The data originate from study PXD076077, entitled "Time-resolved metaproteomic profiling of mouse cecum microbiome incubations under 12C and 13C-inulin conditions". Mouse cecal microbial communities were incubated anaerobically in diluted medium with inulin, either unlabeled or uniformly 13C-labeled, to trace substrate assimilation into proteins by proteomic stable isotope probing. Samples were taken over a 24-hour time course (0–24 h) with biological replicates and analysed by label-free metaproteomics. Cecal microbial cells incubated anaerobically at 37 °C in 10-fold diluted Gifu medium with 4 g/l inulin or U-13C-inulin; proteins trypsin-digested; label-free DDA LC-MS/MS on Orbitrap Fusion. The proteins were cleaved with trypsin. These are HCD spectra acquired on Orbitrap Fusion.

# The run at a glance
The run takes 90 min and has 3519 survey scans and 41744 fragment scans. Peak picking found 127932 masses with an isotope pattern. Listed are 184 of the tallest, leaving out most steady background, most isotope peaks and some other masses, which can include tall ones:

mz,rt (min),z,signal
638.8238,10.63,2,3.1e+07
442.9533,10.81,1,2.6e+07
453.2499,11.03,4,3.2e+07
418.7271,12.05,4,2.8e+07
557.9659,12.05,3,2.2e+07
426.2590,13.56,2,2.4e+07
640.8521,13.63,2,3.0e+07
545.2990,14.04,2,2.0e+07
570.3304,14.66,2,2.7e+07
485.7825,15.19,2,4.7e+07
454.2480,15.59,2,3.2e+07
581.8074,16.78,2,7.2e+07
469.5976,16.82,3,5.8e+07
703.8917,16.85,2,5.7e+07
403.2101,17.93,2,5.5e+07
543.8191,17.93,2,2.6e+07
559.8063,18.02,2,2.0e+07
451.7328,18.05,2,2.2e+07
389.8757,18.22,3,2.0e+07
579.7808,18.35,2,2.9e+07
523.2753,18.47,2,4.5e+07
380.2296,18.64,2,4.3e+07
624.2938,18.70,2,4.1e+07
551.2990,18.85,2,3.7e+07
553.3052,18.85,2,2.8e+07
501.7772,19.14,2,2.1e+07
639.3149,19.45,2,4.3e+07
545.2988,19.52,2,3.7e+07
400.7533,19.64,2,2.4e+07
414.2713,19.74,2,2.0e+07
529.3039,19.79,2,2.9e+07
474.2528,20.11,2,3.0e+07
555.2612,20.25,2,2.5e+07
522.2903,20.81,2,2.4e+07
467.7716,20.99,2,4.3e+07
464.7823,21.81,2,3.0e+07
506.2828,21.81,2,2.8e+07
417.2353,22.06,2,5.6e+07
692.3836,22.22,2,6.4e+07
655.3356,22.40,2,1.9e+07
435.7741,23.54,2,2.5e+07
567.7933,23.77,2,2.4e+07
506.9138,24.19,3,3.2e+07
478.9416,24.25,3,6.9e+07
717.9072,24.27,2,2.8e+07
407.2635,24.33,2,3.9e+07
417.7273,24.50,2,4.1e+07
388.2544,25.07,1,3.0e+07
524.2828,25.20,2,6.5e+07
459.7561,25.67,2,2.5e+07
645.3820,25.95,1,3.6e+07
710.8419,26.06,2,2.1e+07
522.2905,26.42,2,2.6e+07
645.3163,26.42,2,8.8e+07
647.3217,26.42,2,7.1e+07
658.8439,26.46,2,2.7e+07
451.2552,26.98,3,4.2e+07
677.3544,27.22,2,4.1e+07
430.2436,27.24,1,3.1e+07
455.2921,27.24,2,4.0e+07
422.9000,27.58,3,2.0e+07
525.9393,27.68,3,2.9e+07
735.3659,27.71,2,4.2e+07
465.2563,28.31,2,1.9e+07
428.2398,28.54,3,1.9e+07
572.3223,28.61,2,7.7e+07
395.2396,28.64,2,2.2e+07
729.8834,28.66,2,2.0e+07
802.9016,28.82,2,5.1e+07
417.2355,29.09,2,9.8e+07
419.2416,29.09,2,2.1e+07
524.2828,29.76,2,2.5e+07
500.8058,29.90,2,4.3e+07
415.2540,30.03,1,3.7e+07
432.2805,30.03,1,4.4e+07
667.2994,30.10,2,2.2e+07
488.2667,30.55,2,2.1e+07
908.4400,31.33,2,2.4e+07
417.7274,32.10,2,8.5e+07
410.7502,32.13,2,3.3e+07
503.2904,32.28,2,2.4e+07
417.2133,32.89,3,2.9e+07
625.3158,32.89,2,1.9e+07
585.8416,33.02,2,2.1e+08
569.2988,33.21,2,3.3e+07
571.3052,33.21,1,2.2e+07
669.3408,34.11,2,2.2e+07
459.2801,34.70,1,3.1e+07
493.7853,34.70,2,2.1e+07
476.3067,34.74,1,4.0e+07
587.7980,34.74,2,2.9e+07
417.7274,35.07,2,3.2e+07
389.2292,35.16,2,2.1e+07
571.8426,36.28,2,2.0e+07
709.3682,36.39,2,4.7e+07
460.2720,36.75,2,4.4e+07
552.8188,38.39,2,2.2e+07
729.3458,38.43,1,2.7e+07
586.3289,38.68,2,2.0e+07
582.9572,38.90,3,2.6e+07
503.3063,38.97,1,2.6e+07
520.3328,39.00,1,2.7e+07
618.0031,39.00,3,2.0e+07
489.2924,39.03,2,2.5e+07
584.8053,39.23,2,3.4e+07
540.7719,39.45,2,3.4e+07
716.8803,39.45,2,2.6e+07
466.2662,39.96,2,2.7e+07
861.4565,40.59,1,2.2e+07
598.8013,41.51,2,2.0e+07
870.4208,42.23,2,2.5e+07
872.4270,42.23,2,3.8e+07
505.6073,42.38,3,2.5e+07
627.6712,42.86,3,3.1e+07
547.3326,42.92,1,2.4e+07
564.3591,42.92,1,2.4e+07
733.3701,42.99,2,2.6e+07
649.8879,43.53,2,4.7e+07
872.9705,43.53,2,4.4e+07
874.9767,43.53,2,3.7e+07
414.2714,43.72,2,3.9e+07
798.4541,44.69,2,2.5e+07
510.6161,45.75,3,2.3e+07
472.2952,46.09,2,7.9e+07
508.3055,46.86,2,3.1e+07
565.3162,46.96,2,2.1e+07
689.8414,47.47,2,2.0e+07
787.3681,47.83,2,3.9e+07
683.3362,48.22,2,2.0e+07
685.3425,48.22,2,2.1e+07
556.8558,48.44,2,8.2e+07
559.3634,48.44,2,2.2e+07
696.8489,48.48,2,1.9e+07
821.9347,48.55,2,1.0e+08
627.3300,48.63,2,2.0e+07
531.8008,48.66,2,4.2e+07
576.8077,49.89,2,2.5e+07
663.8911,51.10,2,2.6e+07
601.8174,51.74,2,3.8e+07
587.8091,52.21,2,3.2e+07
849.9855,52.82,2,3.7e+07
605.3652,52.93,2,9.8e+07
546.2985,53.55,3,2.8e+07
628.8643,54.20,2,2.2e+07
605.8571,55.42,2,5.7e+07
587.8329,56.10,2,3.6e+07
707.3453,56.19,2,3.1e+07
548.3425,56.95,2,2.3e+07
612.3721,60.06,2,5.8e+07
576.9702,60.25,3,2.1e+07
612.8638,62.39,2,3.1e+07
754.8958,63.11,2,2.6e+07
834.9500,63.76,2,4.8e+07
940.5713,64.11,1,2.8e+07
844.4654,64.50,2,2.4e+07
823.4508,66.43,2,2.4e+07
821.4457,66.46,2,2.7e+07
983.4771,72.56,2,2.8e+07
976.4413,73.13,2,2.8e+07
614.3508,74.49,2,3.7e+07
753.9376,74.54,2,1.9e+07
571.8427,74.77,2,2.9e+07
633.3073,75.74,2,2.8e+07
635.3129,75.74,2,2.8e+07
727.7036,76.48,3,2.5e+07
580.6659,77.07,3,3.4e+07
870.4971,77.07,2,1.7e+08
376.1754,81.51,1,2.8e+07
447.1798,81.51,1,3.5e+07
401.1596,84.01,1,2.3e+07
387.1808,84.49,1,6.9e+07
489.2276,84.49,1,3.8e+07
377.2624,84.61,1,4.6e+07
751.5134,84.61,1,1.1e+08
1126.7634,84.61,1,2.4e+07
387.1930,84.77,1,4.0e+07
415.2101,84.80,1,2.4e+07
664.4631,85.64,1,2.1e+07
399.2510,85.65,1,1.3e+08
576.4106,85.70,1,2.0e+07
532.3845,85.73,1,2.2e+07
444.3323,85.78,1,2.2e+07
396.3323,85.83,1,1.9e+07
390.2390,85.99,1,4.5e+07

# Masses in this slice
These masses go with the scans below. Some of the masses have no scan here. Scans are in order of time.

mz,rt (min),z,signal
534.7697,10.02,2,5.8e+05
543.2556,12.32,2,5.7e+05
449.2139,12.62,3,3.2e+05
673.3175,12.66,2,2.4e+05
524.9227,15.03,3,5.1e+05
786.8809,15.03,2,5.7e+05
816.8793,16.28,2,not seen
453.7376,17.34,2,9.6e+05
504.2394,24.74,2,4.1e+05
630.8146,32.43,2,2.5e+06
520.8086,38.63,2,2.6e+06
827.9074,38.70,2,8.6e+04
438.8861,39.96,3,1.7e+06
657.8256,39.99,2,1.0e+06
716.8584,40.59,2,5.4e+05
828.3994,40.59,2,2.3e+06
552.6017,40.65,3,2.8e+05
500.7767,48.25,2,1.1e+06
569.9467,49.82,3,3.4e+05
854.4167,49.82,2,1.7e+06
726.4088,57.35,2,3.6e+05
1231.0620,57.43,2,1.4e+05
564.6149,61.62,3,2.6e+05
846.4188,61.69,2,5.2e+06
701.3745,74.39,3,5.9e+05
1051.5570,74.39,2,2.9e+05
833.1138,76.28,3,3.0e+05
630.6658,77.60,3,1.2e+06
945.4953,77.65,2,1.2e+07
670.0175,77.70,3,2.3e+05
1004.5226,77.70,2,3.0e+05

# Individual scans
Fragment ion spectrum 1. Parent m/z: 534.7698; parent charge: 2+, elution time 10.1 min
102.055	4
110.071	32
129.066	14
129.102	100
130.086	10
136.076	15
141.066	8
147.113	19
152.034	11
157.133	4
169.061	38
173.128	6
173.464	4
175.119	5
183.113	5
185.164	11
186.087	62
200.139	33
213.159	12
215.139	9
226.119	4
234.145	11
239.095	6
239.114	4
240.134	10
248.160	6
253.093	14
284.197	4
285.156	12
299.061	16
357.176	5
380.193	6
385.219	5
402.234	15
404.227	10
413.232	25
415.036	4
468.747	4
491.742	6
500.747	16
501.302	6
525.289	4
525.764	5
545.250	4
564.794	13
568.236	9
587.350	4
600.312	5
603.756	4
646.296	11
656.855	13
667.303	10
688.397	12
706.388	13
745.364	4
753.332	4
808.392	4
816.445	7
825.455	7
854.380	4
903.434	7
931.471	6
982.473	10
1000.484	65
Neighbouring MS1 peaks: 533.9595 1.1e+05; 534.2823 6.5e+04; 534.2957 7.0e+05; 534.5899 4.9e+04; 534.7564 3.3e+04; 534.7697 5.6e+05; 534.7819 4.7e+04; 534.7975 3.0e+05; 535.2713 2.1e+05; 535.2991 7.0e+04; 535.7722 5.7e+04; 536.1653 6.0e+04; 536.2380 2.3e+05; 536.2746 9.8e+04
Best candidate: HDTVDVPASK
Assignment confidence: firm
Peak identities: immonium H = 110.071; y1-H2O = 129.102; y1-NH3 = 130.086; y1 = 147.113; y2 = 234.145; b2 = 253.093; y4 = 402.234; y5 = 501.302; precursor-H2O(2+) = 525.764; b5 = 568.236; b6 = 667.303; y8 = 816.445; y9 = 931.471

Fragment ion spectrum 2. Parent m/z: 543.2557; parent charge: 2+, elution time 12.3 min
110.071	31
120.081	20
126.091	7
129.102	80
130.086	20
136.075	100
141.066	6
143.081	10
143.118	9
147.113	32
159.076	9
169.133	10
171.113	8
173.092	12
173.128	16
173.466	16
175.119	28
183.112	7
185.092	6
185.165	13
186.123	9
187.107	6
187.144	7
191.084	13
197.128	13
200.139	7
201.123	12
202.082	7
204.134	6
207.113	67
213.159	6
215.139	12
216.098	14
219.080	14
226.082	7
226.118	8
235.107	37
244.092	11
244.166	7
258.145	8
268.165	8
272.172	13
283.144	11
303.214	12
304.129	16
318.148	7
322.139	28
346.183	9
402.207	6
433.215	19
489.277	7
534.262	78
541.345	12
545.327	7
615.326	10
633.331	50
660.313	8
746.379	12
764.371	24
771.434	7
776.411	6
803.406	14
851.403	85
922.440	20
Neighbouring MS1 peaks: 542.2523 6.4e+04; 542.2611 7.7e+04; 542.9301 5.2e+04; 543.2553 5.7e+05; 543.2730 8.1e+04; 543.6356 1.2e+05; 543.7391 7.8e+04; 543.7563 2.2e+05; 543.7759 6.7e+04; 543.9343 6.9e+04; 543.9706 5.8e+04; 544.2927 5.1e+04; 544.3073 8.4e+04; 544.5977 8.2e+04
Best candidate: YASMVTSGNR
Assignment confidence: firm
Peak identities: immonium Y = 136.075; AS-H2O internal = 141.066; AS internal = 159.076; VT-CO internal = 173.128; y1 = 175.119; VT-H2O internal = 183.112; SM-CO internal = 191.084; VT internal = 201.123; a2 = 207.113; SM internal = 219.080; b2 = 235.107; b3-H2O = 304.129; SMV internal = 318.148; b3 = 322.139; y3 = 346.183; y4 = 433.215; y5 = 534.262; y6-H2O = 615.326; y6 = 633.331; y7 = 764.371; y8 = 851.403; y9 = 922.440

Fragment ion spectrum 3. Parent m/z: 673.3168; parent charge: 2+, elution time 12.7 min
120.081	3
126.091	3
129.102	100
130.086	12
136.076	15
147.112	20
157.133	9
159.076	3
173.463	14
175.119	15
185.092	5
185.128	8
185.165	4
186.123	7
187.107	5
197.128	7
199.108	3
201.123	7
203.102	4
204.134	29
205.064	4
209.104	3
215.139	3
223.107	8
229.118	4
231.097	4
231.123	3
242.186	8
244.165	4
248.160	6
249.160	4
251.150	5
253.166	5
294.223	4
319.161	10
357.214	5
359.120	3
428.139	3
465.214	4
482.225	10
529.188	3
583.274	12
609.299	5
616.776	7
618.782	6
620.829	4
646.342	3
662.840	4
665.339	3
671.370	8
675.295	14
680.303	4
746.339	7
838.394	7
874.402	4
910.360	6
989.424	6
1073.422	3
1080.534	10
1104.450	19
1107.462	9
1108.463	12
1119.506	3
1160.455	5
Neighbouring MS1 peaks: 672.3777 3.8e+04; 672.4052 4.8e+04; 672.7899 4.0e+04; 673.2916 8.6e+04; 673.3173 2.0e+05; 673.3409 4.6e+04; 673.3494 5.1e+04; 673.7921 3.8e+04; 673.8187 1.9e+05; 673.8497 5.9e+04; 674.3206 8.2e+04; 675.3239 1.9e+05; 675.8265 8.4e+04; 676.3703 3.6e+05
Best candidate: LKDDQYTYDGK
Assignment confidence: firm
Peak identities: y1-H2O = 129.102; y1-NH3 = 130.086; immonium Y = 136.076; y1 = 147.112; y2-H2O = 186.123; y2-NH3 = 187.107; y2 = 204.134; b2 = 242.186; y3 = 319.161; b3 = 357.214; DDQ internal = 359.120; y4 = 482.225; y5 = 583.274; y10(2+) = 616.776; y6 = 746.339; y7 = 874.402; y8 = 989.424; y9 = 1104.450

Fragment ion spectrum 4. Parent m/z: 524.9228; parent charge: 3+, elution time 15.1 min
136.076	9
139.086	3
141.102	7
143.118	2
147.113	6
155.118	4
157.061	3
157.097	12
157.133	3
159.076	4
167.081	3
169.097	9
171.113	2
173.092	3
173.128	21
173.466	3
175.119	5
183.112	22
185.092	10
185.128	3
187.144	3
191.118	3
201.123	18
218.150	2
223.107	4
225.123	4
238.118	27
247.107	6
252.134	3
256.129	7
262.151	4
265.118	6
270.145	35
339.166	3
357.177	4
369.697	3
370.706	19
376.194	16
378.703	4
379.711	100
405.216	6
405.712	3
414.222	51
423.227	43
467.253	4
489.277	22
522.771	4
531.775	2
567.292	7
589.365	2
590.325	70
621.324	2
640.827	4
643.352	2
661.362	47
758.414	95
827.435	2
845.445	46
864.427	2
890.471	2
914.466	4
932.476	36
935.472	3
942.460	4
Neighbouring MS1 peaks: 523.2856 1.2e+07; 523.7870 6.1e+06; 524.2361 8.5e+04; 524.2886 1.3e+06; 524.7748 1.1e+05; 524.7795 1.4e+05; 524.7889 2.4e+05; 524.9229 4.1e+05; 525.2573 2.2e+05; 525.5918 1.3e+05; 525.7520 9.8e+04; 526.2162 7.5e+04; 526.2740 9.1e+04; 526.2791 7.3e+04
Best candidate: EYFAETNETVNKK
Assignment confidence: good
Peak identities: immonium Y = 136.076; y1 = 147.113; a2 = 265.118; y8(2+) = 467.253; y9-H2O(2+) = 522.771; y9(2+) = 531.775; y10(2+) = 567.292; y5 = 589.365; y11(2+) = 640.827

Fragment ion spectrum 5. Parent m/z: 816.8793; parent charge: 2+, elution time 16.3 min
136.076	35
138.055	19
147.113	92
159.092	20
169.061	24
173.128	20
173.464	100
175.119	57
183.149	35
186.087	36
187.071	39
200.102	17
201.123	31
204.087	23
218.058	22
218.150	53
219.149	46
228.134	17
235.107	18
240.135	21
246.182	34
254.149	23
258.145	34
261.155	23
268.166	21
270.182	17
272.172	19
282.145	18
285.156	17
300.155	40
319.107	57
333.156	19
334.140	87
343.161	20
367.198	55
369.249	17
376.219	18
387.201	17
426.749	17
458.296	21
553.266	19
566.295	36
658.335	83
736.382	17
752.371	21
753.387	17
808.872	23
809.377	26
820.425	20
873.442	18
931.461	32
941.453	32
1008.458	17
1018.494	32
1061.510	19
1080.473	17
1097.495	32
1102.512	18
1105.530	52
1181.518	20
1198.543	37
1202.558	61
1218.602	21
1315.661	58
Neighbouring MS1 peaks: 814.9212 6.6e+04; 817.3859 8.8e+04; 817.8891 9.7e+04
Best candidate: ADFVTDDNNHNGIAK at M+2
Assignment confidence: firm
Peak identities: y1 = 147.113; b2-H2O = 169.061; b2 = 187.071; y2-NH3 = 201.123; y2 = 218.150; NGI internal = 285.156; b3 = 334.140; y10-NH3 = 1080.473; y10 = 1097.495; y11-NH3 = 1181.518; y11 = 1198.543

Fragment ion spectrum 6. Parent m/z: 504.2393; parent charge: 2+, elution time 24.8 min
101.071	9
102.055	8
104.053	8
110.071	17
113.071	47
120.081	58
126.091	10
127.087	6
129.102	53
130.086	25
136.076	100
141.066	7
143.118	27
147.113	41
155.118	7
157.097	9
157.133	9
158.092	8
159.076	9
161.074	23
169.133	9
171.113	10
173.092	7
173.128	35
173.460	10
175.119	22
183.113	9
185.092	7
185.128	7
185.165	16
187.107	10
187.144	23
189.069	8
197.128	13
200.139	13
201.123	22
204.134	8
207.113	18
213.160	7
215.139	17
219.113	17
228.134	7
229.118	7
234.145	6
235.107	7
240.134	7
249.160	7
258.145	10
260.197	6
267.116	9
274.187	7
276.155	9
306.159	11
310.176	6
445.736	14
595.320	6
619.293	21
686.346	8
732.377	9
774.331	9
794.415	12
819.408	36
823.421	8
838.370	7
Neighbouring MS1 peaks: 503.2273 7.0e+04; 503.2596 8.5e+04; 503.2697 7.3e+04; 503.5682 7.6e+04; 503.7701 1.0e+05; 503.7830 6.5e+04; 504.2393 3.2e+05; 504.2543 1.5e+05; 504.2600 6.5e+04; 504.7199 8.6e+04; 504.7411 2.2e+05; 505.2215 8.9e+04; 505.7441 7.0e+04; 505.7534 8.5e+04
Best candidate: GMSIEDVEK
Assignment confidence: firm
Peak identities: immonium E = 102.055; immonium M = 104.053; y1-H2O = 129.102; y1-NH3 = 130.086; y1 = 147.113; a2 = 161.074; b2 = 189.069; y2-H2O = 258.145; y2 = 276.155; y5 = 619.293; y6 = 732.377; y7 = 819.408

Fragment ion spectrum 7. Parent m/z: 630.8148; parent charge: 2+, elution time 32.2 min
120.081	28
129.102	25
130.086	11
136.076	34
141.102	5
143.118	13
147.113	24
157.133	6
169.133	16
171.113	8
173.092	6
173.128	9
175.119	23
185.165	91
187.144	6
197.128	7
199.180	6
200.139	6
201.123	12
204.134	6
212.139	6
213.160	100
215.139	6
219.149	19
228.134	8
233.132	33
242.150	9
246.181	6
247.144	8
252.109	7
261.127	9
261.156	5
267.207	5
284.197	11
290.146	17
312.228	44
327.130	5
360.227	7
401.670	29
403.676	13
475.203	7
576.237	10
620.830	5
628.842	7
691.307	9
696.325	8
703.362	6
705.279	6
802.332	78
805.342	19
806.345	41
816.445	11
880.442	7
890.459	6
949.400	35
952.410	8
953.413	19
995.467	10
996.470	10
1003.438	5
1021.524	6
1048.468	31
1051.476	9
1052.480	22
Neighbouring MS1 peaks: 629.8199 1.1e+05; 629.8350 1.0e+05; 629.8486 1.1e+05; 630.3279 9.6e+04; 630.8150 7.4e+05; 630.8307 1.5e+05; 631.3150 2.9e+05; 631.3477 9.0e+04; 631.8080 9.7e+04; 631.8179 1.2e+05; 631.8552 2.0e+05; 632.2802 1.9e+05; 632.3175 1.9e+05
Best candidate: VIVFPEGNDDR
Assignment confidence: firm
Peak identities: immonium F = 120.081; y1 = 175.119; a2 = 185.165; b2 = 213.160; VF-CO internal = 219.149; VF internal = 247.144; y2 = 290.146; b3 = 312.228; IVF internal = 360.227; y7(2+) = 401.670; y8(2+) = 475.203; y5 = 576.237; y6 = 705.279; y7 = 802.332; y8 = 949.400; y9 = 1048.468

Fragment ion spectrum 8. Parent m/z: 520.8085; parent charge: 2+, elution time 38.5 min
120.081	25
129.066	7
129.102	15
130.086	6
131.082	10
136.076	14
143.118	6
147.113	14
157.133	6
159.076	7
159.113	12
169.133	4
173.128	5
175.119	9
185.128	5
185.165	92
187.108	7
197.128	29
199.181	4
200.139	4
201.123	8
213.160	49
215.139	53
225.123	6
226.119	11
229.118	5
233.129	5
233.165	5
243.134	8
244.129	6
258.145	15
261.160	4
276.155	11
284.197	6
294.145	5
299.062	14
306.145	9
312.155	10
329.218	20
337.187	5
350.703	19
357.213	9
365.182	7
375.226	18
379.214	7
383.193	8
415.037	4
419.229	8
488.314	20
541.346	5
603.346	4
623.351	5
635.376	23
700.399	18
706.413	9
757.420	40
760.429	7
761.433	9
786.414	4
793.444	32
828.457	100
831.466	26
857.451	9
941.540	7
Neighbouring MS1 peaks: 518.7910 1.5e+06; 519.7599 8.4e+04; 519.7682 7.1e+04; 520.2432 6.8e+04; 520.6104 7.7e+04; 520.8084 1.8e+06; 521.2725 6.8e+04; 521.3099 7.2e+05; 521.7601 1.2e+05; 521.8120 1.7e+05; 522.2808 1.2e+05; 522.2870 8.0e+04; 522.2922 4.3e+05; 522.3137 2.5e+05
Best candidate: VLAGPDILSR
Assignment confidence: firm
Peak identities: y1 = 175.119; a2 = 185.165; b2 = 213.160; AGP internal = 226.119; b3 = 284.197; y6(2+) = 350.703; y7(2+) = 379.214; GPDI internal = 383.193; y4 = 488.314; y5 = 603.346; y6 = 700.399; y7 = 757.420; y8 = 828.457; y9 = 941.540

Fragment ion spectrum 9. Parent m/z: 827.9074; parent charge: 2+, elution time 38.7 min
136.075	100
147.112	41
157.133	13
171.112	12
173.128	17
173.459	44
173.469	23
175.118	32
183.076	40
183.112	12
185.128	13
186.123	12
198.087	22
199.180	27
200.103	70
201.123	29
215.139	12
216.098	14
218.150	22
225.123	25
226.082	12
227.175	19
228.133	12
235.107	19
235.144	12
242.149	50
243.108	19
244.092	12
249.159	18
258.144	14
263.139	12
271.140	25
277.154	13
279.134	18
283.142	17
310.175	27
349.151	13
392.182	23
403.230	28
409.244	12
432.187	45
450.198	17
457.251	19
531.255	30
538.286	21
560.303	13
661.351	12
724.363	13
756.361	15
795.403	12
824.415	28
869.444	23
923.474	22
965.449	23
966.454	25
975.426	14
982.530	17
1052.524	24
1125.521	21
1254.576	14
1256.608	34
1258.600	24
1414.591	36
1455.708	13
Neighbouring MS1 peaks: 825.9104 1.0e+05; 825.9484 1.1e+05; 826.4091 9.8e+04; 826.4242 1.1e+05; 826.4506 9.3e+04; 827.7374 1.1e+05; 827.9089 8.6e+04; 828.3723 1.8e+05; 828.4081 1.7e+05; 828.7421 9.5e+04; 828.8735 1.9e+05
Best candidate: AEAQGFQVYTAAEAAK
Assignment confidence: fair
Peak identities: immonium Y = 136.075; y1 = 147.112; b2-H2O = 183.076; y2-NH3 = 201.123; y2 = 218.150; y6 = 560.303; y7 = 661.351; y8 = 824.415; y9 = 923.474
Probably mixed in: TSRPENAIIYSNNEDFQVGQAK (3+), giving y4 = 403.230; b7 = 756.361; b8 = 869.444; b9 = 982.530

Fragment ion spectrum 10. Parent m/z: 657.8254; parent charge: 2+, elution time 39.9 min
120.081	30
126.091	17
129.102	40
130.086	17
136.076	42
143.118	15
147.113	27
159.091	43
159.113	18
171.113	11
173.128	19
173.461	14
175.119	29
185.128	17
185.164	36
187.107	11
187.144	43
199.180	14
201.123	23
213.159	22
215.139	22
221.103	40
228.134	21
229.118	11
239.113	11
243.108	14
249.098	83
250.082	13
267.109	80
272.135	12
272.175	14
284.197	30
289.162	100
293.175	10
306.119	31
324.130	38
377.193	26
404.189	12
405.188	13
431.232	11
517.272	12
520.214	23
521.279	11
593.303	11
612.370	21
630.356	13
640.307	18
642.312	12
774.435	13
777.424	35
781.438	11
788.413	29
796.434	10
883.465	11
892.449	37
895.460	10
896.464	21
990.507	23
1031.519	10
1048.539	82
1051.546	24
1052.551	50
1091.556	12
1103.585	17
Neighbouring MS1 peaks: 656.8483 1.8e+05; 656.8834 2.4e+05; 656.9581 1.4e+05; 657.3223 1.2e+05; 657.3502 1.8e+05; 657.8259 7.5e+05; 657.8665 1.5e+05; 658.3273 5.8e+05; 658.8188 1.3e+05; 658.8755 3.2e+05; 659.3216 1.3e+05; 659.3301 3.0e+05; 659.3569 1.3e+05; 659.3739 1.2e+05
Best candidate: EHGVDFLLDNR
Assignment confidence: firm
Peak identities: immonium F = 120.081; y1 = 175.119; LD-CO internal = 201.123; LD internal = 229.118; a2 = 239.113; b2-H2O = 249.098; b2 = 267.109; y2-NH3 = 272.135; y2 = 289.162; b3-H2O = 306.119; b3 = 324.130; y3 = 404.189; b4-H2O = 405.188; y4 = 517.272; b5-H2O = 520.214; y10(2+) = 593.303; y5 = 630.356; y6 = 777.424; y7 = 892.449; y9-NH3 = 1031.519; y9 = 1048.539

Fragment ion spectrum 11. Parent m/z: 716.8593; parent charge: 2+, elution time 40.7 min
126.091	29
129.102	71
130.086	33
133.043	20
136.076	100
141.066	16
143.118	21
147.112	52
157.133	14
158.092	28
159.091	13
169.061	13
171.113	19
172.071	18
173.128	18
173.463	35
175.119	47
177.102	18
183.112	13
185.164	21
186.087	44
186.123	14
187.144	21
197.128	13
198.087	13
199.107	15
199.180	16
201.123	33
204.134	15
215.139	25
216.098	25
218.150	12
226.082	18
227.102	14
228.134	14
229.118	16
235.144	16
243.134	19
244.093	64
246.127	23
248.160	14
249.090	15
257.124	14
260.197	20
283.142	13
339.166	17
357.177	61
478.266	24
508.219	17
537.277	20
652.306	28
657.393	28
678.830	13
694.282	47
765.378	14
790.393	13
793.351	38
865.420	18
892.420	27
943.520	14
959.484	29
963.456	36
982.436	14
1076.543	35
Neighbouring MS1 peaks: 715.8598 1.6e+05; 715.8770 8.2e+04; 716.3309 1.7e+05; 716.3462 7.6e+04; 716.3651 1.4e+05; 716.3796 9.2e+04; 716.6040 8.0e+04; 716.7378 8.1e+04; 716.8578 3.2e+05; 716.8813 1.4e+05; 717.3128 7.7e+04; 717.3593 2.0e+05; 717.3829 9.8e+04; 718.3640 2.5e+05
Best candidate: NEILAVVGESGC(cam)GK
Assignment confidence: firm
Peak identities: y1-H2O = 129.102; y1-NH3 = 130.086; immonium C(cam) = 133.043; y1 = 147.112; y2-H2O = 186.123; y2 = 204.134; a2 = 216.098; b2-H2O = 226.082; b2 = 244.093; b3-H2O = 339.166; b3 = 357.177; y5 = 508.219; y7 = 694.282; y8 = 793.351; y9 = 892.420; y10 = 963.456; y11 = 1076.543

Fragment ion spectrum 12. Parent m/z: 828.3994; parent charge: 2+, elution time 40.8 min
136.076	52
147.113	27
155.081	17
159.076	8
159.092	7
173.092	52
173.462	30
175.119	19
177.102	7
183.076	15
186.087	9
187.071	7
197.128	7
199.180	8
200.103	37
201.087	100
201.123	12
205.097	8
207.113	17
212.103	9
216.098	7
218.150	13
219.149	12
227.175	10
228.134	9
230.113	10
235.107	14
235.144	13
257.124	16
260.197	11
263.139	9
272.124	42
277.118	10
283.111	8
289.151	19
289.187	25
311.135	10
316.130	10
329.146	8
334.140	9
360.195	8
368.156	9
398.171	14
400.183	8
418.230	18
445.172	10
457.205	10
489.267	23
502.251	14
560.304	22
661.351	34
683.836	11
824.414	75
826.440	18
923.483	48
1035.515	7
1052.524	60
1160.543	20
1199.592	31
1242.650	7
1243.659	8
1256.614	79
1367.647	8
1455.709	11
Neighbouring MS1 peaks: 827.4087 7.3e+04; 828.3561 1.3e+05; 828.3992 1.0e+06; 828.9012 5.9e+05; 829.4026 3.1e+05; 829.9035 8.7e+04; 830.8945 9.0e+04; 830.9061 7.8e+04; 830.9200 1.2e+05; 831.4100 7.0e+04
Best candidate: AEAQGFQ(deam)VYTAAEAAK
Assignment confidence: firm
Peak identities: immonium Y = 136.076; y1 = 147.113; a2 = 173.092; GF-CO internal = 177.102; b2-H2O = 183.076; QG internal = 186.087; AQ internal = 200.103; b2 = 201.087; y2-NH3 = 201.123; GF internal = 205.097; y2 = 218.150; VY-CO internal = 235.144; AQG internal = 257.124; VY internal = 263.139; b3 = 272.124; FQ(deam) internal = 277.118; y3 = 289.187; EAQ-H2O internal = 311.135; EAQ internal = 329.146; GFQ(deam) internal = 334.140; b4 = 400.183; y4 = 418.230; b5 = 457.205; y5 = 489.267; y6 = 560.304; y7 = 661.351; y13-H2O(2+) = 683.836; y8 = 824.414; y9 = 923.483; y10 = 1052.524; y11 = 1199.592; y12 = 1256.614; y13-NH3 = 1367.647; y14 = 1455.709

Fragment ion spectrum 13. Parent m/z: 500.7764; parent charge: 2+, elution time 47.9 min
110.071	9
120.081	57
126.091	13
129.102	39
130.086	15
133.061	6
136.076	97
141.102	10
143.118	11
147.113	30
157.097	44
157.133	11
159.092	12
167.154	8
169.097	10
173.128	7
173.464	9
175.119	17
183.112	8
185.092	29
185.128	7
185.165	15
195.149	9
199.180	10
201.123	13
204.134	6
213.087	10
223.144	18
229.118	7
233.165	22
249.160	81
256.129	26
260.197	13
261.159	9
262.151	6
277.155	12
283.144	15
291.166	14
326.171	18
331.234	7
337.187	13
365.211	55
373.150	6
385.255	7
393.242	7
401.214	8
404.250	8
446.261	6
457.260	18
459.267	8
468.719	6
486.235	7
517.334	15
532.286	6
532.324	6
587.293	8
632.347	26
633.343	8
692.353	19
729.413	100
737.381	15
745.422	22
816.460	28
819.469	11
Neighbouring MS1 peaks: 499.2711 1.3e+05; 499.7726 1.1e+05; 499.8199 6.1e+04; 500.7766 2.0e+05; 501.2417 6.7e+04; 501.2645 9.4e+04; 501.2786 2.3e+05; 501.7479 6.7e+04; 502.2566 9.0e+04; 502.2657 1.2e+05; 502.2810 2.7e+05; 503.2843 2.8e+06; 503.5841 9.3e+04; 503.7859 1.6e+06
Best candidate: SPALWDAIK
Assignment confidence: firm
Peak identities: y1-H2O = 129.102; y1-NH3 = 130.086; y1 = 147.113; a2 = 157.097; immonium W = 159.092; b2 = 185.092; b3 = 256.129; y2 = 260.197; y3 = 331.234; WDA internal = 373.150; y4 = 446.261; y8(2+) = 457.260; ALWD internal = 486.235; y6 = 745.422; y7 = 816.460

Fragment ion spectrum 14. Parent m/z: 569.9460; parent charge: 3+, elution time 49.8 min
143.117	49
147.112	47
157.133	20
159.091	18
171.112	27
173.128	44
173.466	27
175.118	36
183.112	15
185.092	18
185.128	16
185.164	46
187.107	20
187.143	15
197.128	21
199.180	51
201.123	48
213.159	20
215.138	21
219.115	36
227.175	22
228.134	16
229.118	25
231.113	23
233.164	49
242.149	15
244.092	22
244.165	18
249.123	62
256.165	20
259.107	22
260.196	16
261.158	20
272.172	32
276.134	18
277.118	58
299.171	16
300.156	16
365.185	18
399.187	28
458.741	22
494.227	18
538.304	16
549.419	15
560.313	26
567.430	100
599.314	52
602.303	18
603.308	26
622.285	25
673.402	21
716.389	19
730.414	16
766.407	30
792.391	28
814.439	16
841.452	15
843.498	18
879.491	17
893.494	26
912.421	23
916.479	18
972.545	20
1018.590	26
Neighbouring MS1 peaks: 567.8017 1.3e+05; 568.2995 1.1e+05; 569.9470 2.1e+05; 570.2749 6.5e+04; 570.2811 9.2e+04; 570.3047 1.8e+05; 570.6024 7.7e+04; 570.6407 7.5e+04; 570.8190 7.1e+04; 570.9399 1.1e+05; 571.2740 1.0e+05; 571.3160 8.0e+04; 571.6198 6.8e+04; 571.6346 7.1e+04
Best candidate: EFIPSVDQGLQEAM(ox)K
Assignment confidence: good
Peak identities: y1 = 147.112; a2 = 249.123; b2-H2O = 259.107; b2 = 277.118; y3 = 365.185; y4 = 494.227; y5 = 622.285; y7 = 792.391

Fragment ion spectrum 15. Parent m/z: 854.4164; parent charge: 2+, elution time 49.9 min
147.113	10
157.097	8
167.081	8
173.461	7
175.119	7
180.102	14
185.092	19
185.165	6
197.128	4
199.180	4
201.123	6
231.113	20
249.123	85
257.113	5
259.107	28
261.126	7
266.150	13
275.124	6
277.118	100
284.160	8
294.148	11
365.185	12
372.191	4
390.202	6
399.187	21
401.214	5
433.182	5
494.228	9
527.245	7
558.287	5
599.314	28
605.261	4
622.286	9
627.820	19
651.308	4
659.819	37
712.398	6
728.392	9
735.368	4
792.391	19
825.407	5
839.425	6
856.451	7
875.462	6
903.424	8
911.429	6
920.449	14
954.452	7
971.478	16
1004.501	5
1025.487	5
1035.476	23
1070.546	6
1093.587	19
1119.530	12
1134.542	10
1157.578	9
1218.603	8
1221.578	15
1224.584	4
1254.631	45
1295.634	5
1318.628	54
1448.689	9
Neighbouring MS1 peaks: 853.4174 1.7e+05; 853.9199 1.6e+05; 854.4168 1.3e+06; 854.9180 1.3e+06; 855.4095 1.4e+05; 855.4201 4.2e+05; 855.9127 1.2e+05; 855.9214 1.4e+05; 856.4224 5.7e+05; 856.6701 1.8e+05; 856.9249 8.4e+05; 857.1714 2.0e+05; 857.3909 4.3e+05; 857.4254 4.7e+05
The same neutral mass as scan 14, at another charge and at about the same time. The peaks in common include that scan's b2, y1, y3, y4, y5 and y7.
Best candidate: EFIPSVDQGLQEAM(ox)K
Assignment confidence: firm
Peak identities: y1 = 147.113; PS-CO internal = 157.097; PS-H2O internal = 167.081; PS internal = 185.092; a2 = 249.123; b2-H2O = 259.107; PSV-H2O internal = 266.150; b2 = 277.118; PSV internal = 284.160; y2 = 294.148; y3 = 365.185; b3-H2O = 372.191; b3 = 390.202; PSVD internal = 399.187; y4 = 494.228; PSVDQ internal = 527.245; y5-CH4SO = 558.287; y5-NH3 = 605.261; y5 = 622.286; y12-CH4SO(2+) = 627.820; y12-NH3(2+) = 651.308; y12(2+) = 659.819; y7-CH4SO = 728.392; y6 = 735.368; y7 = 792.391; y8-CH4SO = 856.451; y8-NH3 = 903.424; y8 = 920.449; y9-CH4SO = 971.478; y9 = 1035.476; y10-CH4SO = 1070.546; y10 = 1134.542; y11-CH4SO = 1157.578; y11 = 1221.578; y12-CH4SO = 1254.631; y12 = 1318.628

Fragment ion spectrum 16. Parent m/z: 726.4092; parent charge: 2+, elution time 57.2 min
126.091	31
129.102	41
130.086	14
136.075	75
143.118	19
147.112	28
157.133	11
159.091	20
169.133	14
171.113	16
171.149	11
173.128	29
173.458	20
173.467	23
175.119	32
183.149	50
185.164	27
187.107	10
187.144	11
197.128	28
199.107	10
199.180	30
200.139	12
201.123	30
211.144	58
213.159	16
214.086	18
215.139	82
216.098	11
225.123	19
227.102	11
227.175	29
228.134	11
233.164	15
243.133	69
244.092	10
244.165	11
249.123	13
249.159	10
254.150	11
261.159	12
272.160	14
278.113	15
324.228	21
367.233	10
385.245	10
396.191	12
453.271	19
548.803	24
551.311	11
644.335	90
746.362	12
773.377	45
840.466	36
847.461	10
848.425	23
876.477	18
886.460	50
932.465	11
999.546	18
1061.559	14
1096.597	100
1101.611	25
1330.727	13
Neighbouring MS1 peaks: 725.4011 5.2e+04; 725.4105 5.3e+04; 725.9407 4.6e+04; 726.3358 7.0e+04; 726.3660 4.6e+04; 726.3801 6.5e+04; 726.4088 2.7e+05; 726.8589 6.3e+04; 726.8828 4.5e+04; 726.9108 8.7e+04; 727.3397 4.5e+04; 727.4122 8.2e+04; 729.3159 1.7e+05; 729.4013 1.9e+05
Best candidate: EILPLIEPGVSER
Assignment confidence: firm
Peak identities: y1 = 175.119; a2 = 215.139; b2-H2O = 225.123; b2 = 243.133; PGV internal = 254.150; ILP internal = 324.228; b4 = 453.271; y10(2+) = 548.803; y6 = 644.335; y7 = 773.377; y8 = 886.460; y9 = 999.546; y10 = 1096.597

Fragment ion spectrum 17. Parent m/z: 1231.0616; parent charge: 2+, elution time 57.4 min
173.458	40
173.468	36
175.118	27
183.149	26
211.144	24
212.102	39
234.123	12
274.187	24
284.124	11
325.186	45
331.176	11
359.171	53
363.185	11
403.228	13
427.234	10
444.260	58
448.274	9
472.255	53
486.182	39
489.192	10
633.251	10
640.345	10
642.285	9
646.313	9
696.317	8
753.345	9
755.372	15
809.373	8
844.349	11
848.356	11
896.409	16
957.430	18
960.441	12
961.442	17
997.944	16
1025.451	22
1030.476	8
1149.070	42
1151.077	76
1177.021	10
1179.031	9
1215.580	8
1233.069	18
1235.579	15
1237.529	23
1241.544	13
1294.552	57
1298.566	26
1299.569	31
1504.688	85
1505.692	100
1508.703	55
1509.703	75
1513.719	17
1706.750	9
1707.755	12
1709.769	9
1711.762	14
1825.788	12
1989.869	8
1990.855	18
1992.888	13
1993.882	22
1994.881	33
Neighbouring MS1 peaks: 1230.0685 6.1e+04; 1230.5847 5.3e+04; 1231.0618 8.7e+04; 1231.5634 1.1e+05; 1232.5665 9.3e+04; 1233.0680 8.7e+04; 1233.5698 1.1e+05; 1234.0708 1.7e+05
Best candidate: LPNFPADSDPIGPDESYNEEVR
Assignment confidence: firm
Peak identities: y1 = 175.118; a2 = 183.149; b2 = 211.144; y2 = 274.187; PAD internal = 284.124; b3 = 325.186; PNF internal = 359.171; y3 = 403.228; a4 = 444.260; b4 = 472.255; PADSD internal = 486.182; b6 = 640.345; PNFPAD internal = 642.285; y5 = 646.313; b7 = 755.372; y6 = 809.373; y7 = 896.409; b9 = 957.430; y8 = 1025.451; y10 = 1237.529; y11 = 1294.552; y13 = 1504.688; y13 iso1 = 1505.692; y15 = 1706.750; y15 iso1 = 1707.755; y18 = 1989.869; y18 iso1 = 1990.855

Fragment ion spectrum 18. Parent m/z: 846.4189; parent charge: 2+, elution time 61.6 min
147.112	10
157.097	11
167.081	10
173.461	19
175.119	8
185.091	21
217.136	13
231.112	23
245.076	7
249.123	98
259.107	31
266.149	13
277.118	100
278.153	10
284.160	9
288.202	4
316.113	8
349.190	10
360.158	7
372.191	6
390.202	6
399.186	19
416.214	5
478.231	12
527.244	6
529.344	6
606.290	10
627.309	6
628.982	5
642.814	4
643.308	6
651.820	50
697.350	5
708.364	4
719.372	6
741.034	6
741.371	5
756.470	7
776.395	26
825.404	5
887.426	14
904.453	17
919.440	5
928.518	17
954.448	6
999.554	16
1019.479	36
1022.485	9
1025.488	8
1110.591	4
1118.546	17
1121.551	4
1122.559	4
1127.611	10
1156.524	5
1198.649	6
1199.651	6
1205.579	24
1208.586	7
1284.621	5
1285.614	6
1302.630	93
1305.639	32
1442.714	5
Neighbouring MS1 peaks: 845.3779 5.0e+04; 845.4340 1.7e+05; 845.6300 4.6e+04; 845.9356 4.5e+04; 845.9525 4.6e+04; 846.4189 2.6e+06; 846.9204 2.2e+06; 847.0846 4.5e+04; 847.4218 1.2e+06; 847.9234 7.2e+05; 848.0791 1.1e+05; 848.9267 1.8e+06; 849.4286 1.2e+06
Compared with scan 14, this peptide measures about 15.99 Da lighter. The peaks in common include scan 14's b2 and y1. Shifted by that mass: scan 14's y3 to 349.190, y4 to 478.231, y5 to 606.290, y7 to 776.395.
Best candidate: EFIPSVDQGLQEAMK
Assignment confidence: firm
Peak identities: y1 = 147.112; PS-CO internal = 157.097; PS-H2O internal = 167.081; PS internal = 185.091; a2 = 249.123; b2-H2O = 259.107; PSV-H2O internal = 266.149; b2 = 277.118; y2 = 278.153; PSV internal = 284.160; y3 = 349.190; b3-H2O = 372.191; b3 = 390.202; PSVD internal = 399.186; y4 = 478.231; PSVDQ internal = 527.244; y5 = 606.290; y12-H2O(2+) = 642.814; y12-NH3(2+) = 643.308; y12(2+) = 651.820; y13(2+) = 708.364; y6 = 719.372; y7 = 776.395; y8-NH3 = 887.426; y8 = 904.453; y9 = 1019.479; y10 = 1118.546; y11 = 1205.579; y12-H2O = 1284.621; y12-NH3 = 1285.614; y12 = 1302.630

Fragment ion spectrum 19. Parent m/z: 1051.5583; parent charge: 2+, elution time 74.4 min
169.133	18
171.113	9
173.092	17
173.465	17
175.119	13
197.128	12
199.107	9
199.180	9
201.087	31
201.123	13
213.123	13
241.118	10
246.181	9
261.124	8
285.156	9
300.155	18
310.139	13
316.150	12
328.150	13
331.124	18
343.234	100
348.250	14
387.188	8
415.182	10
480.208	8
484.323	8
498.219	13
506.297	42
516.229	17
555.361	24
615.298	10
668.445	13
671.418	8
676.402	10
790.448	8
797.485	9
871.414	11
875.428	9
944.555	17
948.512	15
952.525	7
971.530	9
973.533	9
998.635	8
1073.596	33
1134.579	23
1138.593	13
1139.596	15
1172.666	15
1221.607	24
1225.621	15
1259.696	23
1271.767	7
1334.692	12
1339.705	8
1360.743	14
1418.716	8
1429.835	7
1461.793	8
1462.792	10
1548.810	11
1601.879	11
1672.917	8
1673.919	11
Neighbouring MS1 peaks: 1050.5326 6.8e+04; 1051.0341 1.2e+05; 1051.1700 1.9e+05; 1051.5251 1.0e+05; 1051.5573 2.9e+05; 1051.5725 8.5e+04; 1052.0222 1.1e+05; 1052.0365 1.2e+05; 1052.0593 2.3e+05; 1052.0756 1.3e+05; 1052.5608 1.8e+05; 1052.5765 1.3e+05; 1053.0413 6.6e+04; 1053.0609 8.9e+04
Best candidate: TNDVAGDGTTTATLLAQAIIR
Assignment confidence: good
Peak identities: y1 = 175.119; b3 = 331.124; y6 = 671.418; y9 = 998.635; y12 = 1271.767; y14 = 1429.835; y16 = 1601.879; y17 = 1672.917; y17 iso1 = 1673.919

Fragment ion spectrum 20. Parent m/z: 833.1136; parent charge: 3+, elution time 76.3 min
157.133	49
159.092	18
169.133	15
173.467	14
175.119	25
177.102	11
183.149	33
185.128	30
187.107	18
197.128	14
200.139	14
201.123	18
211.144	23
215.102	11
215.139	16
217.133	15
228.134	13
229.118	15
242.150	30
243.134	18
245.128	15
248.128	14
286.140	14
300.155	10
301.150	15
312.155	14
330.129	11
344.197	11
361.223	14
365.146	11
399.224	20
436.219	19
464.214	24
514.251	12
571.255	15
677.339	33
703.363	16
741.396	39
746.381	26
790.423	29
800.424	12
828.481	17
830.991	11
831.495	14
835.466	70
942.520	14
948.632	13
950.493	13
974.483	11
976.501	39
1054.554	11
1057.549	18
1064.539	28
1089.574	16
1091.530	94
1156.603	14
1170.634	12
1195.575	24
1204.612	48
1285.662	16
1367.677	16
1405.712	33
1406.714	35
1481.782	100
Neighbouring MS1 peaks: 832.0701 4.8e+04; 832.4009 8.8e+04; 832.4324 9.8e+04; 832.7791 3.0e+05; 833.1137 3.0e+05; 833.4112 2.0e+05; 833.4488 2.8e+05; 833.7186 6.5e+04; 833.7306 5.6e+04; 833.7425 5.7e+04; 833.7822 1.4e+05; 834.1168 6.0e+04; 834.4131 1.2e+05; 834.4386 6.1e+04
Best candidate: ALGFDGVELLPVDLDNPVEDIKK at M+1
Assignment confidence: good
Peak identities: a2 = 157.133; b2 = 185.128; b3 = 242.150; GVE internal = 286.140; PVD internal = 312.155; GVEL internal = 399.224; y13(2+) = 741.396; y7 = 828.481; y8 = 942.520; y19(2+) = 1054.554; y9 = 1057.549; y21(2+) = 1156.603; y10 = 1170.634; y11 = 1285.662; y13 = 1481.782

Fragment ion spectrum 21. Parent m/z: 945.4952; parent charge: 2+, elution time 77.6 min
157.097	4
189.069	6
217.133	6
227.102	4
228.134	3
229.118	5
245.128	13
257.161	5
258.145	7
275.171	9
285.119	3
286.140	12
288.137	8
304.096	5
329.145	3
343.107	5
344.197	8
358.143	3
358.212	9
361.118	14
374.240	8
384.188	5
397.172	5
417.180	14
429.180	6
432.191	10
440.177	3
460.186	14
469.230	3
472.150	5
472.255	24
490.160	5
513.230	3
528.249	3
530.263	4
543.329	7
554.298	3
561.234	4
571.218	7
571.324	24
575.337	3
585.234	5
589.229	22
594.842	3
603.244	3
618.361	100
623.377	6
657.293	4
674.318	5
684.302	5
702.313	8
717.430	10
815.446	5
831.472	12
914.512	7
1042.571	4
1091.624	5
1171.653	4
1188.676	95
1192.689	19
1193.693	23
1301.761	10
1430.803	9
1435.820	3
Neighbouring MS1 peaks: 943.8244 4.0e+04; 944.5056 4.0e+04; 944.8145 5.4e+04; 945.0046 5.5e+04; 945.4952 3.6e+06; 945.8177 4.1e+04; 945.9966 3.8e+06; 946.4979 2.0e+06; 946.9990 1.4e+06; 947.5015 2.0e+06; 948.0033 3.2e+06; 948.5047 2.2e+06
Best candidate: GDMGVEIPFINVPFVQK
Assignment confidence: firm
Peak identities: GV internal = 157.097; MG internal = 189.069; PF-CO internal = 217.133; IN internal = 228.134; VE internal = 229.118; PF internal = 245.128; y2-H2O = 257.161; y2-NH3 = 258.145; y2 = 275.171; GVE internal = 286.140; MGV internal = 288.137; b3 = 304.096; b4-H2O = 343.107; VPF internal = 344.197; IPF internal = 358.212; b4 = 361.118; y3 = 374.240; MGVE internal = 417.180; a5 = 432.191; b5 = 460.186; PFIN internal = 472.255; a6 = 561.234; b6-H2O = 571.218; PFINV internal = 571.324; b6 = 589.229; y10(2+) = 594.842; y5 = 618.361; a7 = 674.318; b7-H2O = 684.302; b7 = 702.313; y6 = 717.430; y7 = 831.472; y9 = 1091.624; y10-NH3 = 1171.653; y10 = 1188.676; y11 = 1301.761; y12 = 1430.803

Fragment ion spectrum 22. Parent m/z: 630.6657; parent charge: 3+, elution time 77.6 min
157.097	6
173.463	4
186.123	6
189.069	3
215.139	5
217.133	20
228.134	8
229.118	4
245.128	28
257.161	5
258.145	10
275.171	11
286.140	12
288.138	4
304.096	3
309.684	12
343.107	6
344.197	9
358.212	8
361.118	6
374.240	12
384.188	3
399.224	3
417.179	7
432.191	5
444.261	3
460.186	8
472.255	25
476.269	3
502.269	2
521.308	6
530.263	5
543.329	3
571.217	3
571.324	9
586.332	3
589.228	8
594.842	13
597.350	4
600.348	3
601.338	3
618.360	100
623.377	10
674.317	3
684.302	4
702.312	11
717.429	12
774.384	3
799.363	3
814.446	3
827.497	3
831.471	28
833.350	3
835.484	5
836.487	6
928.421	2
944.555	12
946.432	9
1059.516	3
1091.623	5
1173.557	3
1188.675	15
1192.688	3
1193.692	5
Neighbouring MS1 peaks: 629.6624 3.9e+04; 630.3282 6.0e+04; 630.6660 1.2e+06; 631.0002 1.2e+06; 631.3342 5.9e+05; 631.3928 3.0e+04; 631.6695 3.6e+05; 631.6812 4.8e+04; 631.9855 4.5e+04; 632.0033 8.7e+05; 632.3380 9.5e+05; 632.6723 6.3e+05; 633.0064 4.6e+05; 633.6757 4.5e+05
Same neutral mass as scan 21, in a different charge state and at about the same time. The peaks in common include scan 21's y2, y3, y5, y6, y7, y9, y10 and y10(2+).
Best candidate: GDMGVEIPFINVPFVQK
Assignment confidence: firm
Peak identities: GV internal = 157.097; MG internal = 189.069; PF-CO internal = 217.133; IN internal = 228.134; VE internal = 229.118; PF internal = 245.128; y2-H2O = 257.161; y2-NH3 = 258.145; y2 = 275.171; GVE internal = 286.140; MGV internal = 288.138; b3 = 304.096; y5(2+) = 309.684; b4-H2O = 343.107; VPF internal = 344.197; IPF internal = 358.212; b4 = 361.118; y3 = 374.240; GVEI internal = 399.224; MGVE internal = 417.179; a5 = 432.191; b5 = 460.186; PFIN internal = 472.255; y4 = 521.308; b6-H2O = 571.217; PFINV internal = 571.324; y10-NH3(2+) = 586.332; b6 = 589.228; y10(2+) = 594.842; y5-NH3 = 601.338; y5 = 618.360; a7 = 674.317; b7-H2O = 684.302; b7 = 702.312; y6 = 717.429; b8 = 799.363; y7-NH3 = 814.446; y7 = 831.471; b9-H2O = 928.421; y8 = 944.555; b9 = 946.432; b10 = 1059.516; y9 = 1091.623; b11 = 1173.557; y10 = 1188.675

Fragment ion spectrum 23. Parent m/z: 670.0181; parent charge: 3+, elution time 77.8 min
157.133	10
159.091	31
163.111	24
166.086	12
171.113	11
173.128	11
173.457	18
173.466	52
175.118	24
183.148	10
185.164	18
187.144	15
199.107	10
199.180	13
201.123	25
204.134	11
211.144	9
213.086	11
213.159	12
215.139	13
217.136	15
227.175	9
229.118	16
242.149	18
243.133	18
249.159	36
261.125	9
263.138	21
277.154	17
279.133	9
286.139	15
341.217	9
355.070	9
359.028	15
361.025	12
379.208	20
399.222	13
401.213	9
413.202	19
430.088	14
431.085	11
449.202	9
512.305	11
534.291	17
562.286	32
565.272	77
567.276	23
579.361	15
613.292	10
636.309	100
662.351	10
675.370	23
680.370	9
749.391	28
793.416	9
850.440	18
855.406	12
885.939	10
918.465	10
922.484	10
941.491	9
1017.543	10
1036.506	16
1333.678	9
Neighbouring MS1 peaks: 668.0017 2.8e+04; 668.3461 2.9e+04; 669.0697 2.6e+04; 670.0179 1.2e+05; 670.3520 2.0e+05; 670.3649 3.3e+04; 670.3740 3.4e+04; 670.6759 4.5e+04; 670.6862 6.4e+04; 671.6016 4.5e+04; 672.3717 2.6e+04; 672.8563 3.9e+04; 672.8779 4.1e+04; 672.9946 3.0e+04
Best candidate: IYDGIIPTVDATIAGEFGR
Assignment confidence: firm
Peak identities: y1 = 175.118; IAG internal = 242.149; a2 = 249.159; b2 = 277.154; DGI internal = 286.139; y3 = 379.208; DGII internal = 399.222; PTVD internal = 413.202; b4 = 449.202; a5 = 534.291; b5 = 562.286; y5 = 565.272; y6 = 636.309; b6 = 675.370; y7 = 749.391; y8 = 850.440; y10 = 1036.506; y13 = 1333.678

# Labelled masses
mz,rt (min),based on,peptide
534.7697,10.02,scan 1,HDTVDVPASK
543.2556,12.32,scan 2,YASMVTSGNR
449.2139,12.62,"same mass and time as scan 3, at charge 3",LKDDQYTYDGK
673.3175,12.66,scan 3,LKDDQYTYDGK
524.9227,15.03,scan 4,EYFAETNETVNKK
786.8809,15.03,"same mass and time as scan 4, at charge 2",EYFAETNETVNKK
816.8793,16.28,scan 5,ADFVTDDNNHNGIAK at M+2
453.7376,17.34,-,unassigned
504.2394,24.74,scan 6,GMSIEDVEK
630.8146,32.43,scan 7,VIVFPEGNDDR
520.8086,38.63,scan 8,VLAGPDILSR
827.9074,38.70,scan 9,AEAQGFQVYTAAEAAK (uncertain)
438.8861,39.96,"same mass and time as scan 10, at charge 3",EHGVDFLLDNR
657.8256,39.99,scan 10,EHGVDFLLDNR
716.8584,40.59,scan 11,NEILAVVGESGC(cam)GK
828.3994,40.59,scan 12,AEAQGFQ(deam)VYTAAEAAK
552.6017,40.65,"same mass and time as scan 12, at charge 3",AEAQGFQ(deam)VYTAAEAAK
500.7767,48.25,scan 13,SPALWDAIK
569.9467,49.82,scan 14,EFIPSVDQGLQEAM(ox)K
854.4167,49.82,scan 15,EFIPSVDQGLQEAM(ox)K
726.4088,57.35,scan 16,EILPLIEPGVSER
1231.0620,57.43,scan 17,LPNFPADSDPIGPDESYNEEVR
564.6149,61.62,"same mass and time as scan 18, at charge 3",EFIPSVDQGLQEAMK
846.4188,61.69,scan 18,EFIPSVDQGLQEAMK
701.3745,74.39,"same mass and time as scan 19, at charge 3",TNDVAGDGTTTATLLAQAIIR
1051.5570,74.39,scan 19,TNDVAGDGTTTATLLAQAIIR
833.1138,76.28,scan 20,ALGFDGVELLPVDLDNPVEDIKK at M+1
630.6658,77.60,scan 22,GDMGVEIPFINVPFVQK
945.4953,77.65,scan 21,GDMGVEIPFINVPFVQK
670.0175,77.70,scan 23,IYDGIIPTVDATIAGEFGR
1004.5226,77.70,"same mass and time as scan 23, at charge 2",IYDGIIPTVDATIAGEFGR